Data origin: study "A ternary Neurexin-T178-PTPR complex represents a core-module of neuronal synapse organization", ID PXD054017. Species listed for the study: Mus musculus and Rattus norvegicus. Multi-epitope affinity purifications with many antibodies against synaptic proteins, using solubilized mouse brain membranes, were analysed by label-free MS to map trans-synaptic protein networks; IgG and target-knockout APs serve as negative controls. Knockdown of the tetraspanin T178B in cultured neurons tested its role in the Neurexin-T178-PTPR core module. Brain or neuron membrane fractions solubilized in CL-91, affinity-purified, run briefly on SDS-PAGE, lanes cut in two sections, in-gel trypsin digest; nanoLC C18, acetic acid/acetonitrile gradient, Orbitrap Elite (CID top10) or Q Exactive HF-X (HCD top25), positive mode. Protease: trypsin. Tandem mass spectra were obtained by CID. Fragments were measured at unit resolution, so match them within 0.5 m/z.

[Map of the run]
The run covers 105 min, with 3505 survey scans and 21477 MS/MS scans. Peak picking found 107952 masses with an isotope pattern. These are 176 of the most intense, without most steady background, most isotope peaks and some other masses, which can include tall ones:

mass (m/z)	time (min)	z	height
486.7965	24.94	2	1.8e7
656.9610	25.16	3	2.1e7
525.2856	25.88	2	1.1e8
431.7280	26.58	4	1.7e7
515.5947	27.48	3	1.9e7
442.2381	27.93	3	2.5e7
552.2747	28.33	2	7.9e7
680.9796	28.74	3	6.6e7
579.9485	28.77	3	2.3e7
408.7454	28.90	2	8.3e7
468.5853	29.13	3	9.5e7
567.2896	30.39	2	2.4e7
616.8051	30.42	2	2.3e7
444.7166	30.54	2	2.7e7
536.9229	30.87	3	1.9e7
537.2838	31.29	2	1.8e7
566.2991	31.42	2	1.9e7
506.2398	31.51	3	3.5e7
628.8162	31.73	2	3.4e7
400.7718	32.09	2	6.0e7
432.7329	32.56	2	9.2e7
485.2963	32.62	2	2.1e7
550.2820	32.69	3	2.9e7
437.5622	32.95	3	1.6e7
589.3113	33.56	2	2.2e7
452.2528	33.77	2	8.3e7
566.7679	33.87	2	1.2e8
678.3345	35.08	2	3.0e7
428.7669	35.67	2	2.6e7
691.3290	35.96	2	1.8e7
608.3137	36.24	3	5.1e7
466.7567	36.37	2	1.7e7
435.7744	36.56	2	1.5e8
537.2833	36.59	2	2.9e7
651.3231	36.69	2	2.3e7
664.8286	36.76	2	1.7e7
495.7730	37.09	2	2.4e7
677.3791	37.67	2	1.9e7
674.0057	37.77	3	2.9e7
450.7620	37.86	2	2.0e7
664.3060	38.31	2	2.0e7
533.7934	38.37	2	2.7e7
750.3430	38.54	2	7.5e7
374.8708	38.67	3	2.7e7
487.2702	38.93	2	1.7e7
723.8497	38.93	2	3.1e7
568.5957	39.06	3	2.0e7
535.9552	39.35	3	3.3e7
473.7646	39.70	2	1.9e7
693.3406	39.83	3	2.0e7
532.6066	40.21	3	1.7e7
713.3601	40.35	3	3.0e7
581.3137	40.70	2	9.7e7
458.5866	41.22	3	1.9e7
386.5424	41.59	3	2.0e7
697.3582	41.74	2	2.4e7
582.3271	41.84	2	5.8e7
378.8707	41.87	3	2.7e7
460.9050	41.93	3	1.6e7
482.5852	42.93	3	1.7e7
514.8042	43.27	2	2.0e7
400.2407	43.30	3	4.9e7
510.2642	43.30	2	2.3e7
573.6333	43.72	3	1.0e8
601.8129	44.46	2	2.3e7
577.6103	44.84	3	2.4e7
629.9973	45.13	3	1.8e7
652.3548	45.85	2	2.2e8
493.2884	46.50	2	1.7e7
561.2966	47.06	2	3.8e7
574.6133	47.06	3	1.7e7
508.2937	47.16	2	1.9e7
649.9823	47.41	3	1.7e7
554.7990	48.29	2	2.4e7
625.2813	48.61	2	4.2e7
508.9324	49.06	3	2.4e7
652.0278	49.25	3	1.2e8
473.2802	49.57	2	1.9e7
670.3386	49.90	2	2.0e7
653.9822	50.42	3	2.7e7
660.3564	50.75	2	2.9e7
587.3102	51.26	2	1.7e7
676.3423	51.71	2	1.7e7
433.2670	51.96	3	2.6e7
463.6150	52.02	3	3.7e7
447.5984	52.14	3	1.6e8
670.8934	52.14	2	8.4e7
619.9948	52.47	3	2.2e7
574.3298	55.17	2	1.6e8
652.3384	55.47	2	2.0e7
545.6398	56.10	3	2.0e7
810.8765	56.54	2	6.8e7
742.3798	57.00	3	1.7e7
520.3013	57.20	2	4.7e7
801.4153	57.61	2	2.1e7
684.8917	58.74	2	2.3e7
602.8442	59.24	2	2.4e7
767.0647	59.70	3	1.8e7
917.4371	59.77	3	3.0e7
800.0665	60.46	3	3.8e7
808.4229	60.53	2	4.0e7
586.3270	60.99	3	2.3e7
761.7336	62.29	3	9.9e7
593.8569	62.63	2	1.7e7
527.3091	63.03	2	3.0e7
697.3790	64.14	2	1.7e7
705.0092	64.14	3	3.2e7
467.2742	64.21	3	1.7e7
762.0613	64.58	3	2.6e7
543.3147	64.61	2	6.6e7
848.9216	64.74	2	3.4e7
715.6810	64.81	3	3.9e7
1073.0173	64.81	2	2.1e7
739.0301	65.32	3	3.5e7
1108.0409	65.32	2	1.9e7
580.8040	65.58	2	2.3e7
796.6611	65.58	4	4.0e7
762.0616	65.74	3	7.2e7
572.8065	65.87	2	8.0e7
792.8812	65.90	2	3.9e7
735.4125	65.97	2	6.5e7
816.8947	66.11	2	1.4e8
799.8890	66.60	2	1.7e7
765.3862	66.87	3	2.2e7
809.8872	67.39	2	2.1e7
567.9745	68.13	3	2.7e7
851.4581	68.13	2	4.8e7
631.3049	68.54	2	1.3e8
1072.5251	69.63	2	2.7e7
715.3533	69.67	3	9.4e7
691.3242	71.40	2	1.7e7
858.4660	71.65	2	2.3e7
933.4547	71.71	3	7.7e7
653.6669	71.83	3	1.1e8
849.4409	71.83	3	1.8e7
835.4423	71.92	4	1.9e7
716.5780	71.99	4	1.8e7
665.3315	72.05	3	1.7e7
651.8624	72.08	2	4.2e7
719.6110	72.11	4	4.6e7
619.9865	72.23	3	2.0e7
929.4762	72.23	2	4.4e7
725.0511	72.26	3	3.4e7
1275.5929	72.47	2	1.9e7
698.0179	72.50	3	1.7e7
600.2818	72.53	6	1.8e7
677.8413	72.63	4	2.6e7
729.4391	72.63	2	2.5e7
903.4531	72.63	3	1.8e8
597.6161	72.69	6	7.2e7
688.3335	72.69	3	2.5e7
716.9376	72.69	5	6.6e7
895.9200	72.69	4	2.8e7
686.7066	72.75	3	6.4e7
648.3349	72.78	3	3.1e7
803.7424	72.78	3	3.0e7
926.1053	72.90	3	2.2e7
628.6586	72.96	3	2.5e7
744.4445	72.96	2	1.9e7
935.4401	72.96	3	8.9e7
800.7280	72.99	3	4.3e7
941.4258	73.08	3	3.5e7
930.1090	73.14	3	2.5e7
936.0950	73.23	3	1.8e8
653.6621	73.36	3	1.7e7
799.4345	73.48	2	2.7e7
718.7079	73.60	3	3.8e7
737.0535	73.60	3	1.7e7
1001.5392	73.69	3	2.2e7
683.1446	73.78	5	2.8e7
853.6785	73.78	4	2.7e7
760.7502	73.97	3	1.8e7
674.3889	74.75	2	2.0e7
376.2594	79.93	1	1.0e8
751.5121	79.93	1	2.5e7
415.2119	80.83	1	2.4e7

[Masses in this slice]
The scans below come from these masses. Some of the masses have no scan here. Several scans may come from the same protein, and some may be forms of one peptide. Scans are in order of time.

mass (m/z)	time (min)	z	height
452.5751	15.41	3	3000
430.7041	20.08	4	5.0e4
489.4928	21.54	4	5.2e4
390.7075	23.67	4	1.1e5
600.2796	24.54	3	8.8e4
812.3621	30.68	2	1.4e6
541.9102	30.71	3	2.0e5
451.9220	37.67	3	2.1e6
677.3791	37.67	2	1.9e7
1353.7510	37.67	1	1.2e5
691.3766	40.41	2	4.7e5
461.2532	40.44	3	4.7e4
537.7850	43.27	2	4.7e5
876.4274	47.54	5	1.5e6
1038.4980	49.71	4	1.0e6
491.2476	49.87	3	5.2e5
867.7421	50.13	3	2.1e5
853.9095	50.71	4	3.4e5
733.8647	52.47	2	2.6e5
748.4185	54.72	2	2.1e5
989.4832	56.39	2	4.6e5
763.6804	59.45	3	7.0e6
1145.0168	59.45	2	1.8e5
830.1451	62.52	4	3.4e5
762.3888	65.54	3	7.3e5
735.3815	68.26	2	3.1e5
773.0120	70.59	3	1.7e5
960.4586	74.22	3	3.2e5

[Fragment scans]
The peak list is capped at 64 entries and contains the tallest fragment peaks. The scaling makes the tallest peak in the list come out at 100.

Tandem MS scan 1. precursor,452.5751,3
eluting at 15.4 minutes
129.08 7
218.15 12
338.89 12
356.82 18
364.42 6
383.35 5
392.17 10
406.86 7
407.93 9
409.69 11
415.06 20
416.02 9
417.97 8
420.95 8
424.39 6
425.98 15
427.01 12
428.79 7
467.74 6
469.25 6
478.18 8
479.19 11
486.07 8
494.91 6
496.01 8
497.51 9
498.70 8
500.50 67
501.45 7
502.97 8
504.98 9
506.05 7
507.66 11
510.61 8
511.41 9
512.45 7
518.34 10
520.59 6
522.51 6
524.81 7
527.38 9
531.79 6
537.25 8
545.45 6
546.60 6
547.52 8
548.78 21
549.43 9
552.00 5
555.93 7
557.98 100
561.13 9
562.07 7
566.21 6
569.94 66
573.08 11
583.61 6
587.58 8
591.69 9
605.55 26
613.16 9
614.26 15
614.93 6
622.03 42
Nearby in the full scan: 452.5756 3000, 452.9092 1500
Suggested sequence: LKDHMVREEAK, high
Marked peaks:
218.15	y2+
500.50	y8++
557.98	y9++
622.03	y10++
569.94	b9++
605.55	b10++

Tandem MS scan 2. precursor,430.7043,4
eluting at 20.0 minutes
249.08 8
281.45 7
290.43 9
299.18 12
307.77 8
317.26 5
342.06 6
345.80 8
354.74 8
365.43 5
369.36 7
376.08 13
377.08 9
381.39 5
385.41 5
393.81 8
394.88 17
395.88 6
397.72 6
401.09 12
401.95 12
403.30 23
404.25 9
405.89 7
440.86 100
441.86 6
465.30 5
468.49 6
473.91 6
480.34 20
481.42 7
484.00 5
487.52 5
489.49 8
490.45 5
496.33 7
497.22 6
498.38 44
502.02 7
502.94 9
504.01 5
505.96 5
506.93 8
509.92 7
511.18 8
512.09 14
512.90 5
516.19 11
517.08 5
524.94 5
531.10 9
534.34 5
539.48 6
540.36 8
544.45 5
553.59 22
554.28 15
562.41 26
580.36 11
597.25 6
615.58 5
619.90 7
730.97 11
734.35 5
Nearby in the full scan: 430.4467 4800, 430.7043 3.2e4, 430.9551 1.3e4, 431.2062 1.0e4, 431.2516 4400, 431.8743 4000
Suggested sequence: KHESDQDERDYGLK, high
Marked peaks:
317.26	y3+
480.34	y4+
440.86	y7++
498.38	y8++
562.41	y9++
597.25	b5+
730.97	b12++
249.08	b2-NH3+
299.18	b5++ or y3-H2O+
376.08	b9+++ or y6++
481.42	y4+ M+1

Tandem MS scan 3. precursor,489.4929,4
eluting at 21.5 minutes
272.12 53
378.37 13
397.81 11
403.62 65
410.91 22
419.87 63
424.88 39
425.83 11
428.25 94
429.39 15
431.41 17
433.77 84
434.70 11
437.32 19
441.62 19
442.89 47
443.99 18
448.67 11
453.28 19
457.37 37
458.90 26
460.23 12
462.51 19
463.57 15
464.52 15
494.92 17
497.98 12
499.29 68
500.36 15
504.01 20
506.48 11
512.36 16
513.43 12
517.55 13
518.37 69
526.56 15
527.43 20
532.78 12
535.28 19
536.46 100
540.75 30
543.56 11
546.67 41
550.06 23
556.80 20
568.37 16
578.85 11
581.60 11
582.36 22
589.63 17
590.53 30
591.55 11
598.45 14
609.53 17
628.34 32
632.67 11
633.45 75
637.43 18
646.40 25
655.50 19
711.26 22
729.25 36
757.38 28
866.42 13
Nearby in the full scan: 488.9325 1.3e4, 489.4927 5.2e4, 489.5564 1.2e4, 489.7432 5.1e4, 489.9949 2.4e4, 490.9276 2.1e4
Suggested sequence: EGTDKTN[Deamidated]HVSKEEAGVPR, medium
Marked peaks:
272.12	y2+
428.25	y4+
499.29	y5+
628.34	y6+
757.38	y7+
536.46	y10++
403.62	y11+++
518.37	y14+++
590.53	y16+++
442.89	b8++
729.25	b13++ or b7-H2O+
429.39	y4+ M+1
500.36	y5+ M+1

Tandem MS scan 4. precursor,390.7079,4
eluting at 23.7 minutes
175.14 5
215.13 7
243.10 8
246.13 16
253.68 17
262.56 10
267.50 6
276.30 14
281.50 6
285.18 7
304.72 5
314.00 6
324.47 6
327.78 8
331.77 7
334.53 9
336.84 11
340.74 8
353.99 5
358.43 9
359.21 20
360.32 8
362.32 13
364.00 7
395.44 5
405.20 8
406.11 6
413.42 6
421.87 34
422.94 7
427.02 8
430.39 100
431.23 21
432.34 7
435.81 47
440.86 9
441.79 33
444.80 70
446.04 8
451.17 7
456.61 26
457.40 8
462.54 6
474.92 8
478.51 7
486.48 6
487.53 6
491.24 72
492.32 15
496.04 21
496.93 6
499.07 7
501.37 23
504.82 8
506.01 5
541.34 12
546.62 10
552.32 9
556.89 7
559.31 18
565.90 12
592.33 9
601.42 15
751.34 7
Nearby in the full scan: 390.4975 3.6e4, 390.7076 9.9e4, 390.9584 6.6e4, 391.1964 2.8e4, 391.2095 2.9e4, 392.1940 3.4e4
Suggested sequence: EREHQAHLEALAR, high
Marked peaks:
175.14	y1+
246.13	y2+
359.21	y3+
430.39	y4+
559.31	y5+
336.84	y6++
405.20	y7++
440.86	y8++
504.82	y9++
552.32	b4+
340.74	b5++
751.34	b6+
444.80	b7++
501.37	b8++
565.90	b9++
601.42	b10++
541.34	y5-H2O+
435.81	b7-H2O++
592.33	b10-H2O++
431.23	y4+ M+1

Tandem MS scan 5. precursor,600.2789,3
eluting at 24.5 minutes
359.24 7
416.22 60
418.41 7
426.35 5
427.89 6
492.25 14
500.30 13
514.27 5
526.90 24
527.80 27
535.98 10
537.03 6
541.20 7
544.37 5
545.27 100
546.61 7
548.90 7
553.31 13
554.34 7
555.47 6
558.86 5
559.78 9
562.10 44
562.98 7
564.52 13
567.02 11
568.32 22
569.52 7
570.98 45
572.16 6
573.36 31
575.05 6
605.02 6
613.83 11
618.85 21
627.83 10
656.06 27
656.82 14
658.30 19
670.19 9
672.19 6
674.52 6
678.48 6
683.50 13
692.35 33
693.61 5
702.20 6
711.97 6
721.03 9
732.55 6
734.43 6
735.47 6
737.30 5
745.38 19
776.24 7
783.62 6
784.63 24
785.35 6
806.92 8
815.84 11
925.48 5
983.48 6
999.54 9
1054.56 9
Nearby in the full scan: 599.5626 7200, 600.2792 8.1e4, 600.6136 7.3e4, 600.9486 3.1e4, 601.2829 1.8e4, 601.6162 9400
Suggested sequence: APADTHSSSAESIEGSPR, high
Marked peaks:
359.24	y3+
416.22	y4+
545.27	y5+
658.30	y6+
745.38	y7+
815.84	y16++
427.89	b9++
925.48	b10+
1054.56	b11+
527.80	b11++
627.83	b13++
692.35	b14++
721.03	b15++
806.92	y16-H2O++
562.10	b12-H2O++
618.85	b13-H2O++
683.50	b14-H2O++
570.98	b12++ or y17-H2O+++

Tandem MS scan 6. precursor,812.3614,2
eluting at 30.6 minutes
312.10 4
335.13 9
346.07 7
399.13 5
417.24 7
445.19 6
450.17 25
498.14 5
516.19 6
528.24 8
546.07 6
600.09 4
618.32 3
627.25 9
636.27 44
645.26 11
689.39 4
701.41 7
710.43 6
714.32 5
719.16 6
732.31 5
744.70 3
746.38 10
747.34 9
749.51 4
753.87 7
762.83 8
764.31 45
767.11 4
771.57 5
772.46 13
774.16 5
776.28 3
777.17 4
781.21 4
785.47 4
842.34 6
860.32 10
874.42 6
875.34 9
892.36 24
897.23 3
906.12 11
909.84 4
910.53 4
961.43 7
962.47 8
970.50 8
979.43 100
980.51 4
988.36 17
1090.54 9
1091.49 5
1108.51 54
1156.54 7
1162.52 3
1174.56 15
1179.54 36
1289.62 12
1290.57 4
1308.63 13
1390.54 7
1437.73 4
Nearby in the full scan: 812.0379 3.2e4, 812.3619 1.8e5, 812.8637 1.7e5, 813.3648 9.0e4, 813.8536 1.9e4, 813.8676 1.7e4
Suggested sequence: VSEEAESQQWDTSK, high
Marked peaks:
335.13	y3+
450.17	y4+
636.27	y5+
764.31	y6+
892.36	y7+
979.43	y8+
1108.51	y9+
1179.54	y10+
1308.63	y11+
1437.73	y12+
762.83	y13++
445.19	b4+
516.19	b5+
645.26	b6+
732.31	b7+
860.32	b8+
988.36	b9+
1174.56	b10+
1289.62	b11+
1390.54	b12+
618.32	y5-H2O+
746.38	y6-H2O+
874.42	y7-H2O+
875.34	y7-NH3+
961.43	y8-H2O+
962.47	y8-NH3+
1090.54	y9-H2O+
1162.52	y10-NH3+
498.14	b5-H2O+
627.25	b6-H2O+
714.32	b7-H2O+
842.34	b8-H2O+
970.50	b9-H2O+
1156.54	b10-H2O+
417.24	a4+
980.51	y8+ M+1

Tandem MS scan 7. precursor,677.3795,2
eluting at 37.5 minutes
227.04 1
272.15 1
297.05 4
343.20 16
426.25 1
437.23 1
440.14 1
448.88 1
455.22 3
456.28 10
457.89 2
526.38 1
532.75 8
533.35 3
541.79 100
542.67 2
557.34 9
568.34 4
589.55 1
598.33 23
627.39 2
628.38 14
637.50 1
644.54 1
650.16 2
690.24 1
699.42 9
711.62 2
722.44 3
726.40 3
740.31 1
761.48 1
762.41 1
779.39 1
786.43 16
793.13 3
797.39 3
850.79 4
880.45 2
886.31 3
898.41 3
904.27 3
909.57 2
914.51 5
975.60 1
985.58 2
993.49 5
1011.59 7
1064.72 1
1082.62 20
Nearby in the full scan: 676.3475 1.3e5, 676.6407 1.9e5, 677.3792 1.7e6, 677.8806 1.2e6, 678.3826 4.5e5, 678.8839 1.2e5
Suggested sequence: SALPAQSAATLPAR, high
Marked peaks:
343.20	y3+
456.28	y4+
557.34	y5+
628.38	y6+
699.42	y7+
786.43	y8+
914.51	y9+
457.89	y9++
985.58	y10+
1082.62	y11+
541.79	y11++
598.33	y12++
568.34	b6+
726.40	b8+
797.39	b9+
898.41	b10+
1011.59	b11+
532.75	y11-H2O++
993.49	b11-H2O+
627.39	a7+

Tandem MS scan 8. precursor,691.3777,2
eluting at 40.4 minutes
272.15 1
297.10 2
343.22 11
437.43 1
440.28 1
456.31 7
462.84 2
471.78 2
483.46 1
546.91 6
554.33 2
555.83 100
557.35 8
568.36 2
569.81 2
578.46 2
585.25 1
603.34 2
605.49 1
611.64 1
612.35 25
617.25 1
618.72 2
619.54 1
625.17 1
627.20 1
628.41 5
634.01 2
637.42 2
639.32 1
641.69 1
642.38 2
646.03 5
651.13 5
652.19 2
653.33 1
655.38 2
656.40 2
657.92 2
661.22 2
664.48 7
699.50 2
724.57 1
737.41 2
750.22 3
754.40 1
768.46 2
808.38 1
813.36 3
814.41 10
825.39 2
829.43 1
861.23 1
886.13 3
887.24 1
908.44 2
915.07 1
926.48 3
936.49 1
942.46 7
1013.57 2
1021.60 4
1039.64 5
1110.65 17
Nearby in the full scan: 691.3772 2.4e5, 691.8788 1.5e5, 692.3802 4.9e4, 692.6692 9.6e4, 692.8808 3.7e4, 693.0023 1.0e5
Relative to scan 7, the neutral mass is about 28.00 Da heavier. Recurring here: that scan's y3+, y4+, y5+, y6+ and y7+. Shifted by that mass: scan 7's b9+ to 825.39, b10+ to 926.48, b11+ to 1039.64, y8+ to 814.41, y9+ to 942.46.
Suggested sequence: SALPAQS[Formyl]AATLPAR, fairly high
Marked peaks:
343.22	y3+
456.31	y4+
557.35	y5+
628.41	y6+
699.50	y7+
814.41	y8+
942.46	y9+
1013.57	y10+
1110.65	y11+
555.83	y11++
612.35	y12++
825.39	b9+
926.48	b10+
1039.64	b11+
546.91	y11-H2O++
737.41	b8-NH3+
1021.60	b11-H2O+

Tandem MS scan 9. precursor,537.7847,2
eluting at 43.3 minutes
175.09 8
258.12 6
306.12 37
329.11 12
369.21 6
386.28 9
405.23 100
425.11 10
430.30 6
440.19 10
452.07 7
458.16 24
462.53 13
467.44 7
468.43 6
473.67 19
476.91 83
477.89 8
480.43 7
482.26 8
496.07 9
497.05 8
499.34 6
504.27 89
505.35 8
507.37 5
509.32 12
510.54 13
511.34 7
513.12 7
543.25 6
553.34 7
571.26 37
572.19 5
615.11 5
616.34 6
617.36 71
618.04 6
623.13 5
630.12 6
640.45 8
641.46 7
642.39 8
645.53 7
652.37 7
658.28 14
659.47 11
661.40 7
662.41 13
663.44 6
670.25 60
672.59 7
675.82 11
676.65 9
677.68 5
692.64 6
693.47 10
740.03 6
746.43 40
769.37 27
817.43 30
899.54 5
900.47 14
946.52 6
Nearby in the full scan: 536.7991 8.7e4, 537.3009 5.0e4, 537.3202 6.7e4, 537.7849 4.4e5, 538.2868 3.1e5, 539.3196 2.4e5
Suggested sequence: GAEAELVVMR, high
Marked peaks:
175.09	y1+
306.12	y2+
405.23	y3+
504.27	y4+
617.36	y5+
746.43	y6+
817.43	y7+
946.52	y8+
473.67	y8++
509.32	y9++
258.12	b3+
329.11	b4+
458.16	b5+
571.26	b6+
670.25	b7+
769.37	b8+
900.47	b9+
440.19	b5-H2O+
553.34	b6-H2O+
652.37	b7-H2O+
543.25	a6+
505.35	y4+ M+1
572.19	b6+ M+1

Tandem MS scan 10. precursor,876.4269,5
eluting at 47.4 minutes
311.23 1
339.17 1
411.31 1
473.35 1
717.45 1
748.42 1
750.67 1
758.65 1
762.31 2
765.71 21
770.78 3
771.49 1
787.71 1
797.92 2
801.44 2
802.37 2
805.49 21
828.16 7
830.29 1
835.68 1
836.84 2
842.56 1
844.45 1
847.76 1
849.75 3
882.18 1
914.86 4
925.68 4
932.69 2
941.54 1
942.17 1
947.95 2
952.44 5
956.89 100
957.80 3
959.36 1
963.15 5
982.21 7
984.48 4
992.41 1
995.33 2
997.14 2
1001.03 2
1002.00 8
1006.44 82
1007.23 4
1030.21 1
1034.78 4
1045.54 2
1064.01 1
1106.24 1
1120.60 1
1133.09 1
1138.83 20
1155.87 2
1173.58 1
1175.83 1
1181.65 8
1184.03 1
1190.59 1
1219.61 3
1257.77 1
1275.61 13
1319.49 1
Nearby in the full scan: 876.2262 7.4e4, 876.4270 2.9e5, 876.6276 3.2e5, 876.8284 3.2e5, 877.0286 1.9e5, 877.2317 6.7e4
Suggested sequence: ENIPTPALEPQTTVIHNPDGNKESTESSNTTIEDEDVKAR selected as M+1, low; or ENIPTPALEPQTTVIHNPDGNKESTESSN[Deamidated]TTIEDEDVKAR, very low
Marked peaks for the first candidate:
1006.44	y18++
770.78	y21+++
963.15	y26+++
956.89	y26-H2O+++

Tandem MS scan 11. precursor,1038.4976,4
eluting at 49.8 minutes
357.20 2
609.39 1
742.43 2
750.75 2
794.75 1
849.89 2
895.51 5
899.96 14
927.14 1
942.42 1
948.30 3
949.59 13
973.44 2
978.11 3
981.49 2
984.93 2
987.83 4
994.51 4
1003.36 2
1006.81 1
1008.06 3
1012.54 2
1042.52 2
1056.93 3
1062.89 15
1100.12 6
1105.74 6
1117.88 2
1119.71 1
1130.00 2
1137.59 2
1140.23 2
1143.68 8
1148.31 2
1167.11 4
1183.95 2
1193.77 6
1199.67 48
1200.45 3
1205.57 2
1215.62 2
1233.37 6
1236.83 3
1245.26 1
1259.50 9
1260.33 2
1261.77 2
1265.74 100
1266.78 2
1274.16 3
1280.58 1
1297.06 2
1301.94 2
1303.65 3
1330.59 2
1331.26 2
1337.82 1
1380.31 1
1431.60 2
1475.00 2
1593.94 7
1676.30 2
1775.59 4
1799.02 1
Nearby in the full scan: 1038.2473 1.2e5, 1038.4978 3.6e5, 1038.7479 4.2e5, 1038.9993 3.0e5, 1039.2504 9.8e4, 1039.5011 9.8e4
Suggested sequence: ENIPTPALEPQTTVIHNPDGNKESTESSN[Deamidated]TTIEDEDVK, low; or ENIPTPALEPQTTVIHNPDGN[Deamidated]KESTESSNTTIEDEDVK, very low
These differ only in where the modification sits.
Marked peaks for the first candidate:
1042.52	y19++
1274.16	y23++
1330.59	y24++
1143.68	y31+++
1199.67	y33+++
1265.74	y35+++
1183.95	b22++
1259.50	y35-H2O+++

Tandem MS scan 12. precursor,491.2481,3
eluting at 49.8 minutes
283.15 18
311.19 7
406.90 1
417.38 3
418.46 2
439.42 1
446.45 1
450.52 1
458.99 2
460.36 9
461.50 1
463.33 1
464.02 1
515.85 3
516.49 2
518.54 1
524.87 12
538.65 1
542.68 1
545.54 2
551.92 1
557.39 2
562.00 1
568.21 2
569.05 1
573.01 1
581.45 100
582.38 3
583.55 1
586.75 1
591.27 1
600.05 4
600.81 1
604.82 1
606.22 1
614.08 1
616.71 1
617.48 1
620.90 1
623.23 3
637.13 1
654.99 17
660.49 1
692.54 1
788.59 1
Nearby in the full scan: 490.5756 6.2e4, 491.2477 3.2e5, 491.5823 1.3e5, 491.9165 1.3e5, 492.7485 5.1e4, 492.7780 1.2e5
Suggested sequence: YFLEMQDKLER, high
Marked peaks:
417.38	y3+
460.36	y7++
524.87	y8++
581.45	y9++
654.99	y10++
311.19	b2+
515.85	y8-H2O++
283.15	a2+

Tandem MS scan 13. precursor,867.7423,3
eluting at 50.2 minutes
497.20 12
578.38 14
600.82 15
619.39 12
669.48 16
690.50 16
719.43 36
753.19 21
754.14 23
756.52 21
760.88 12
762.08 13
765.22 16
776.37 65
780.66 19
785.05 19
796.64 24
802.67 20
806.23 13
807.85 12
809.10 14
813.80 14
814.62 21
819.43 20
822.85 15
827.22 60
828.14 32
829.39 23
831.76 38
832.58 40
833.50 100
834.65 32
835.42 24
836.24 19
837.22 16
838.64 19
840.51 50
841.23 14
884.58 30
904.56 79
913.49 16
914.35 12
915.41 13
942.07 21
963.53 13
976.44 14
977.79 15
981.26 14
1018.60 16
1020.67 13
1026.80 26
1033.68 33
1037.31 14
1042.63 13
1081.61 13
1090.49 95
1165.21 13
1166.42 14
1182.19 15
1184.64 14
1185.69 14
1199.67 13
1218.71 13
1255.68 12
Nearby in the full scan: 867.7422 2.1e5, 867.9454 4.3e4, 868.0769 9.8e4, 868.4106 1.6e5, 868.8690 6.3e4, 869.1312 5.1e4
Suggested sequence: ELEN[Deamidated]HFLGGGEAGAQGEAGGPLSSTSK, medium
Marked peaks:
719.43	y7+
776.37	y8+
833.50	y9+
904.56	y10+
1033.68	y11+
1218.71	y13+
802.67	y18++
884.58	b7+
1255.68	b12+
756.52	b15++
785.05	b16++
942.07	b20++
840.51	b17-H2O++
913.49	b19++ or a8+
1090.49	y12+ or b23++
1184.64	b11+ or b25++
834.65	y9+ M+1

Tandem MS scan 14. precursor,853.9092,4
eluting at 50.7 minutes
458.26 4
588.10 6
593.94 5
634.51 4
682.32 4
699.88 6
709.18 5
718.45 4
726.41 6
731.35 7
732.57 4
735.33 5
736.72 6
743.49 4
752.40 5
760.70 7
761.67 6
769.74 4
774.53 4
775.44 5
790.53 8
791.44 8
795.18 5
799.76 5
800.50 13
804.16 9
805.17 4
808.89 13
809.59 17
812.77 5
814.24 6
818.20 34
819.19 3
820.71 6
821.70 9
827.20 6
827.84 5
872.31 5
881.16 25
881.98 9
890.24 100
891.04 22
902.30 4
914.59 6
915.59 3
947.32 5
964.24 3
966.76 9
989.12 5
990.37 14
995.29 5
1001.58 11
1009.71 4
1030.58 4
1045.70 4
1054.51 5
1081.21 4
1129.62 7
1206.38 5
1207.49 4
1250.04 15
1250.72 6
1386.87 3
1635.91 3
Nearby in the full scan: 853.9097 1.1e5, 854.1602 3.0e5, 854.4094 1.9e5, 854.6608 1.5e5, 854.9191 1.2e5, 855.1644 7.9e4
Suggested sequence: SFSSGLQHSLSSSESLPGSPTHSLSPSPTTPC[Carbamidomethyl]R, fairly high
Marked peaks:
731.35	y6+
890.24	y17++
990.37	y19++
1250.04	b25++
800.50	y7-H2O+
881.16	y17-H2O++
808.89	b16-H2O++
818.20	y7+ or b16++

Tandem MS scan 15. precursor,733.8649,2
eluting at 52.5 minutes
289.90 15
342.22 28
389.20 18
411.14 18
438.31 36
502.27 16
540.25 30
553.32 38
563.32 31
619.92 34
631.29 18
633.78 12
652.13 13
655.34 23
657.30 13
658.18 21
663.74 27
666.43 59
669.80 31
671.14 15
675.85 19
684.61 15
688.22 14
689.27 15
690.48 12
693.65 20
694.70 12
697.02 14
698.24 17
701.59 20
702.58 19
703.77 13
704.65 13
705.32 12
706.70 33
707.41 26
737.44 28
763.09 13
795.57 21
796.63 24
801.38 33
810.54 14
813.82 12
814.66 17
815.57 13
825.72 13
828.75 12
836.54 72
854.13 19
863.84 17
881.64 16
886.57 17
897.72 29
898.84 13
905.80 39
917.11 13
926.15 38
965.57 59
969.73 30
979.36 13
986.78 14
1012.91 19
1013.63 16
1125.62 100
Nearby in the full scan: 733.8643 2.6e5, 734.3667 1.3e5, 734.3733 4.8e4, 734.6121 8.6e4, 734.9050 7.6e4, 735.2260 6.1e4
Suggested sequence: [Formyl]-EAIC[Carbamidomethyl]EVALDYKK, fairly high
Marked peaks:
438.31	y3+
553.32	y4+
666.43	y5+
737.44	y6+
836.54	y7+
965.57	y8+
1125.62	y9+
563.32	y9++
619.92	y10++
655.34	y11++
342.22	b3+
502.27	b4+
631.29	b5+
801.38	b7+

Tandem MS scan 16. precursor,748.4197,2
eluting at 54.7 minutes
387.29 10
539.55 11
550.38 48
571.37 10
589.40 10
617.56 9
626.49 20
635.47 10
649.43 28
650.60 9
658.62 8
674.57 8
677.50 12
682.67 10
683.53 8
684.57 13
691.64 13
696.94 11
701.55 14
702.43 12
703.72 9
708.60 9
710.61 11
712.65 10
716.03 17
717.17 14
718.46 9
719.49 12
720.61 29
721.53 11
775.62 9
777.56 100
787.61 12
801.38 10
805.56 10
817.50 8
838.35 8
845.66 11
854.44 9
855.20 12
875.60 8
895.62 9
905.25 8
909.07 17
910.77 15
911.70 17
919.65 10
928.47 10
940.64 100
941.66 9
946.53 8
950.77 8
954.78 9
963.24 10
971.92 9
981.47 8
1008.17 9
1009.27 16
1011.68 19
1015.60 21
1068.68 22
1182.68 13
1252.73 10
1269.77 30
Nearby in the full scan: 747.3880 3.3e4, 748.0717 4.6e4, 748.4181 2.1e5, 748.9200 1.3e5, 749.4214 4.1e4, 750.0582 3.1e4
Suggested sequence: LISNGAYGAVYLVR, high
Marked peaks:
387.29	y3+
550.38	y4+
649.43	y5+
720.61	y6+
777.56	y7+
940.64	y8+
1011.68	y9+
1068.68	y10+
1182.68	y11+
1269.77	y12+
635.47	y12++
719.49	b7+
946.53	b10+
1252.73	y12-NH3+
701.55	b7-H2O+
650.60	y5+ M+1
721.53	y6+ M+1
941.66	y8+ M+1

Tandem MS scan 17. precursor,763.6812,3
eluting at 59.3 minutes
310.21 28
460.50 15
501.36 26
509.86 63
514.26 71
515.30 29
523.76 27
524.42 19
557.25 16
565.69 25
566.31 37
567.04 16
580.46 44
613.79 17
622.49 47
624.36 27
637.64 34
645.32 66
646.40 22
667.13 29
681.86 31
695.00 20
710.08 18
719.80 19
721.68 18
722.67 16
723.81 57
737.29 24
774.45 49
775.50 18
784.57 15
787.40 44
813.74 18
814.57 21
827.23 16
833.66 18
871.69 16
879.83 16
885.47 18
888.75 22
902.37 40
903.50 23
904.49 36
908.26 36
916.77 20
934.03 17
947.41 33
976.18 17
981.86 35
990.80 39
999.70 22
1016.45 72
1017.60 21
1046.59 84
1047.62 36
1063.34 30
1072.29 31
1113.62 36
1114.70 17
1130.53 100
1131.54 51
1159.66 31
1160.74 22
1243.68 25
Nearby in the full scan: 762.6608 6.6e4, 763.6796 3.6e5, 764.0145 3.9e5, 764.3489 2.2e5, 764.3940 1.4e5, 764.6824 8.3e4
Suggested sequence: SWHNVYC[Carbamidomethyl]VINNQEMGFYK, high
Marked peaks:
310.21	y2+
514.26	y4+
645.32	y5+
774.45	y6+
902.37	y7+
1016.45	y8+
1130.53	y9+
565.69	y9++
1243.68	y10+
622.49	y10++
833.66	y13++
624.36	b5+
787.40	b6+
947.41	b7+
1046.59	b8+
523.76	b8++
1159.66	b9+
580.46	b9++
637.64	b10++
888.75	b14++
990.80	b16++
1072.29	b17++
515.30	y4+ M+1
646.40	y5+ M+1
775.50	y6+ M+1
903.50	y7+ M+1
1017.60	y8+ M+1
1047.62	b8+ M+1
1131.54	y9+ M+1
1160.74	b9+ M+1

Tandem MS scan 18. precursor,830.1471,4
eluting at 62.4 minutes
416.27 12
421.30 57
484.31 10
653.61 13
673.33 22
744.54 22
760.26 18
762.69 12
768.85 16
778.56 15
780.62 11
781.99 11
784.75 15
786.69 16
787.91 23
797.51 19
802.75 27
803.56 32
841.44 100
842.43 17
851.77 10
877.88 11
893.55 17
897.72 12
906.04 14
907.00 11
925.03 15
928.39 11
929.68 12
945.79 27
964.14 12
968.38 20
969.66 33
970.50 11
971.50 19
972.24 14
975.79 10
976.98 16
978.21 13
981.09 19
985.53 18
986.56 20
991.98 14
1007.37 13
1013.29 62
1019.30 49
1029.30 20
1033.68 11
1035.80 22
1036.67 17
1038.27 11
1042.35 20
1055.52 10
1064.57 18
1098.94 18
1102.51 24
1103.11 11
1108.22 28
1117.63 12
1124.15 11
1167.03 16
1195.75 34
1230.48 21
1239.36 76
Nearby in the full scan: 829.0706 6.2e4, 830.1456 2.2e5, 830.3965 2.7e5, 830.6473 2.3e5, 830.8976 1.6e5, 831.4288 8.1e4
Suggested sequence: VYMGDSDVYTVHHVVWSVEEGSPAQEAGLR, high
Marked peaks:
416.27	y4+
673.33	y6+
744.54	y7+
841.44	y8+
421.30	y8++
928.39	y9+
985.53	y10+
1019.30	y28+++
1230.48	b11+
1038.27	b18++
1102.51	b19++
1167.03	b20++
1195.75	b21++
1239.36	b22++
968.38	b26+++ or y10-NH3+
975.79	y27+++ or y18++
842.43	y8+ M+1

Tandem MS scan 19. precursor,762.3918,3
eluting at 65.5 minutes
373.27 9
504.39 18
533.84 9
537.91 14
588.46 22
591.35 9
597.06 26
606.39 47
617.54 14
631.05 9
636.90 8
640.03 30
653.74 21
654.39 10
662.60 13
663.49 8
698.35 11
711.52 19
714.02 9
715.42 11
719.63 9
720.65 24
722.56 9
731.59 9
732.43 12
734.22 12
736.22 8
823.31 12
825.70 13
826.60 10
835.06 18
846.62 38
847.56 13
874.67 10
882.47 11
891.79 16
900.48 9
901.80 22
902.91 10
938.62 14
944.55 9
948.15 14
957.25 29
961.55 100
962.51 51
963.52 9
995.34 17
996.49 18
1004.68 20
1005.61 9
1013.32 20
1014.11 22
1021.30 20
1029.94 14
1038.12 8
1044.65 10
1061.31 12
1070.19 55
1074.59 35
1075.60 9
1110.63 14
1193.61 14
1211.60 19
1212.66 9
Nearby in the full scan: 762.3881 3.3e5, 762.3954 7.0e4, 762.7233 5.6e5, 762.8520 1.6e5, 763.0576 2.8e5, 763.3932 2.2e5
Suggested sequence: AKPHENFNSDSLVNDIMLLK, high
Marked peaks:
373.27	y3+
504.39	y4+
617.54	y5+
732.43	y6+
846.62	y7+
631.05	y11++
731.59	y13++
995.34	y17++
938.62	b8+
720.65	b13++
835.06	b15++
891.79	b16++
957.25	b17++
1070.19	b19++
847.56	y7+ M+1

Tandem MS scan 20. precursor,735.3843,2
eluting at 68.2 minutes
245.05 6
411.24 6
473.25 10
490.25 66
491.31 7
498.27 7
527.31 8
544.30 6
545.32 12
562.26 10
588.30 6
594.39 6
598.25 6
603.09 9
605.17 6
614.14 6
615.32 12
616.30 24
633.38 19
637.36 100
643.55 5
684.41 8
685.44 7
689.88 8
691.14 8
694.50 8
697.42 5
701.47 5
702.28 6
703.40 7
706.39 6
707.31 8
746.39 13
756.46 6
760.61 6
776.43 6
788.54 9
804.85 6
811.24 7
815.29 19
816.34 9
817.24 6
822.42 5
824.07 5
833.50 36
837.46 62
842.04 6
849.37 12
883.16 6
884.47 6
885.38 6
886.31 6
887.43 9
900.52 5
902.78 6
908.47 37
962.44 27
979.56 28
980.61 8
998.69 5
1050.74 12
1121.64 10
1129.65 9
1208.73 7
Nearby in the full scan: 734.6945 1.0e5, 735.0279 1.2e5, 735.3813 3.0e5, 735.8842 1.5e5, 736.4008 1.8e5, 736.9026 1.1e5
Suggested sequence: NFSAAAAISFPFAR, high
Marked peaks:
490.25	y4+
637.36	y5+
837.46	y7+
908.47	y8+
979.56	y9+
1050.74	y10+
1121.64	y11+
1208.73	y12+
562.26	b6+
633.38	b7+
746.39	b8+
833.50	b9+
706.39	y6-H2O+
707.31	y6-NH3+
245.05	b2-NH3+
544.30	b6-H2O+
545.32	b6-NH3+
615.32	b7-H2O+
616.30	b7-NH3+
962.44	b10-H2O+
473.25	b5-H2O+ or y4-NH3+

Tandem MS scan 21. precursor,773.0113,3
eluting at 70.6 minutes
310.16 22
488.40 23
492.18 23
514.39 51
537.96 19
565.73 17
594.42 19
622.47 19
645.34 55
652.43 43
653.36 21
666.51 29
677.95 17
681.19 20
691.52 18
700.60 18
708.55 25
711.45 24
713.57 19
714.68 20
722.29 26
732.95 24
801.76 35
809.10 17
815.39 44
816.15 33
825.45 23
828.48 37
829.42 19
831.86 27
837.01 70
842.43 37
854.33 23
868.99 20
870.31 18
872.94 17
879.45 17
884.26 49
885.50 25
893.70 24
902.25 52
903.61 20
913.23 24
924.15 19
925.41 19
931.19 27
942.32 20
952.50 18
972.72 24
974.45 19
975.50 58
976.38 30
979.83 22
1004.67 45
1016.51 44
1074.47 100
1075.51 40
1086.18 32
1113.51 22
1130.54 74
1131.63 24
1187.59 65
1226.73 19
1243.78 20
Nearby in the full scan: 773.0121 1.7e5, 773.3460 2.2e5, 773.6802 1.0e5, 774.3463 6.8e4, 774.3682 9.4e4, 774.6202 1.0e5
Against scan 17, the neutral mass is about 27.99 Da heavier. Recurring here: that scan's y2+, y4+, y5+, y8+, y9+, y9++ and y10++. Shifted by that mass, divided by the ion's charge: scan 17's b5+ to 652.43, b6+ to 815.39, b7+ to 975.50, b8+ to 1074.47, b8++ to 537.96.
Suggested sequence: S[Formyl]WHNVYC[Carbamidomethyl]VINNQEMGFYK, low; or [Formyl]-SWHNVYC[Carbamidomethyl]VINNQEMGFYK, very low
These differ only in where the modification sits.
Marked peaks for the first candidate:
310.16	y2+
514.39	y4+
645.34	y5+
1016.51	y8+
1130.54	y9+
565.73	y9++
622.47	y10++
652.43	b5+
815.39	b6+
975.50	b7+
488.40	b7++
1074.47	b8+
537.96	b8++
1187.59	b9+
594.42	b9++
708.55	b11++
837.01	b13++
902.25	b14++
1004.67	b16++
1086.18	b17++
1113.51	y9-NH3+
931.19	b15++ or y15-H2O++
653.36	b5+ M+1
976.38	b7+ M+1
1075.51	b8+ M+1
1131.63	y9+ M+1

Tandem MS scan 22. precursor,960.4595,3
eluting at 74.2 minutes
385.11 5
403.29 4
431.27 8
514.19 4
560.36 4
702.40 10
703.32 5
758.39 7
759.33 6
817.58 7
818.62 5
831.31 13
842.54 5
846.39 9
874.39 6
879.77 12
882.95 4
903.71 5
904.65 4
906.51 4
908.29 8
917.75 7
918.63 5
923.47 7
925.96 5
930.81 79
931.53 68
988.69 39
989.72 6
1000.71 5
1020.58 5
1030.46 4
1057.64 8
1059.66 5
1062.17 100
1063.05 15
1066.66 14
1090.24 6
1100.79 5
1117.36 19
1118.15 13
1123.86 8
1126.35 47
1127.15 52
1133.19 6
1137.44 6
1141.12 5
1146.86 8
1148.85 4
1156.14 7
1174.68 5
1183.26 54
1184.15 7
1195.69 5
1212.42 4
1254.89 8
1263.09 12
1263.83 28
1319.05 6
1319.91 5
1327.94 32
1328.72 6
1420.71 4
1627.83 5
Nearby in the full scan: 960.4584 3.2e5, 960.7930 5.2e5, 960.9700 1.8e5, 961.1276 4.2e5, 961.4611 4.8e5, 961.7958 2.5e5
Suggested sequence: LLEC[Carbamidomethyl]LEFDPEEFYHLLEAAEGQAR, fairly high
Marked peaks:
431.27	y4+
560.36	y5+
702.40	y7+
831.31	y8+
1057.64	y10+
817.58	y14++
930.81	y16++
1126.35	y19++
758.39	b6+
1020.58	b8+
703.32	y7+ M+1

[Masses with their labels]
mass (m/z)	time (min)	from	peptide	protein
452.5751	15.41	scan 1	LKDHMVREEAK	Unc13a
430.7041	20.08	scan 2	KHESDQDERDYGLK	Trpm3
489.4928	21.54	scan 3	EGTDKTN[Deamidated]HVSKEEAGVPR (uncertain)	Ppfia3, if the peptide is right
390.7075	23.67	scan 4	EREHQAHLEALAR	Ccdc177
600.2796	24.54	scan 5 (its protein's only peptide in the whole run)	APADTHSSSAESIEGSPR	Agap1 (rests on one peptide)
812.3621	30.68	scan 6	VSEEAESQQWDTSK	Sptbn1
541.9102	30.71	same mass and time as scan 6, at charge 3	VSEEAESQQWDTSK	Sptbn1
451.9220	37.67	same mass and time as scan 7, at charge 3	SALPAQSAATLPAR	Sptbn1
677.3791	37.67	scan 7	SALPAQSAATLPAR	Sptbn1
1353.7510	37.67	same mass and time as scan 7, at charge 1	SALPAQSAATLPAR	Sptbn1
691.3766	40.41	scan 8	SALPAQS[Formyl]AATLPAR	Sptbn1
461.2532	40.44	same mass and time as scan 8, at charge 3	SALPAQS[Formyl]AATLPAR	Sptbn1
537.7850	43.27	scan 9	GAEAELVVMR	Mast3
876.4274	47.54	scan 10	ENIPTPALEPQTTVIHNPDGNKESTESSNTTIEDEDVKAR selected as M+1 (uncertain)	Camk2d, if the peptide is right
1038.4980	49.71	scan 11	ENIPTPALEPQTTVIHNPDGNKESTESSN[Deamidated]TTIEDEDVK (only a guess)	Camk2d, if the peptide is right
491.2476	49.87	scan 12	YFLEMQDKLER	Mast3
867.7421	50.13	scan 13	ELEN[Deamidated]HFLGGGEAGAQGEAGGPLSSTSK (uncertain)	Shank2, if the peptide is right
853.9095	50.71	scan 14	SFSSGLQHSLSSSESLPGSPTHSLSPSPTTPC[Carbamidomethyl]R	Mast3
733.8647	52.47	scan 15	[Formyl]-EAIC[Carbamidomethyl]EVALDYKK	Sptbn1
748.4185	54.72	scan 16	LISNGAYGAVYLVR	Mast3 (or a close relative)
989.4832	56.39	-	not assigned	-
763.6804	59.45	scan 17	SWHNVYC[Carbamidomethyl]VINNQEMGFYK	Sptbn1
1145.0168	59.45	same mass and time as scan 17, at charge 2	SWHNVYC[Carbamidomethyl]VINNQEMGFYK	Sptbn1
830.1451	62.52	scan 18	VYMGDSDVYTVHHVVWSVEEGSPAQEAGLR	Mast3
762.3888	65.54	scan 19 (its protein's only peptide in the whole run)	AKPHENFNSDSLVNDIMLLK	Mcpt9 (rests on one peptide)
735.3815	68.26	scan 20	NFSAAAAISFPFAR	Mast3
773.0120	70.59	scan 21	S[Formyl]WHNVYC[Carbamidomethyl]VINNQEMGFYK (uncertain)	Sptbn1, if the peptide is right
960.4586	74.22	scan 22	LLEC[Carbamidomethyl]LEFDPEEFYHLLEAAEGQAR	Mast3

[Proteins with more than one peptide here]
- Scans 6, 7, 8, 15 and 17: 4 peptides of Spectrin beta chain, non-erythrocytic 1 (Sptbn1, Q62261, Mus musculus). These scans cover residues 2109-2122, 2177-2190, 2220-2237 and 2258-2269 of its 2363 residues. Scan 21 may belong here too.
- Scans 9, 12, 14, 16, 18, 20 and 22: 7 peptides of Microtubule-associated serine/threonine-protein kinase 3 (Mast3, Q3U214, Mus musculus). These scans cover residues 86-99, 260-270, 304-327, 394-407, 985-1014, 1107-1139 and 1259-1268 of its 1321 residues. 1 of the peptides could also come from a close relative.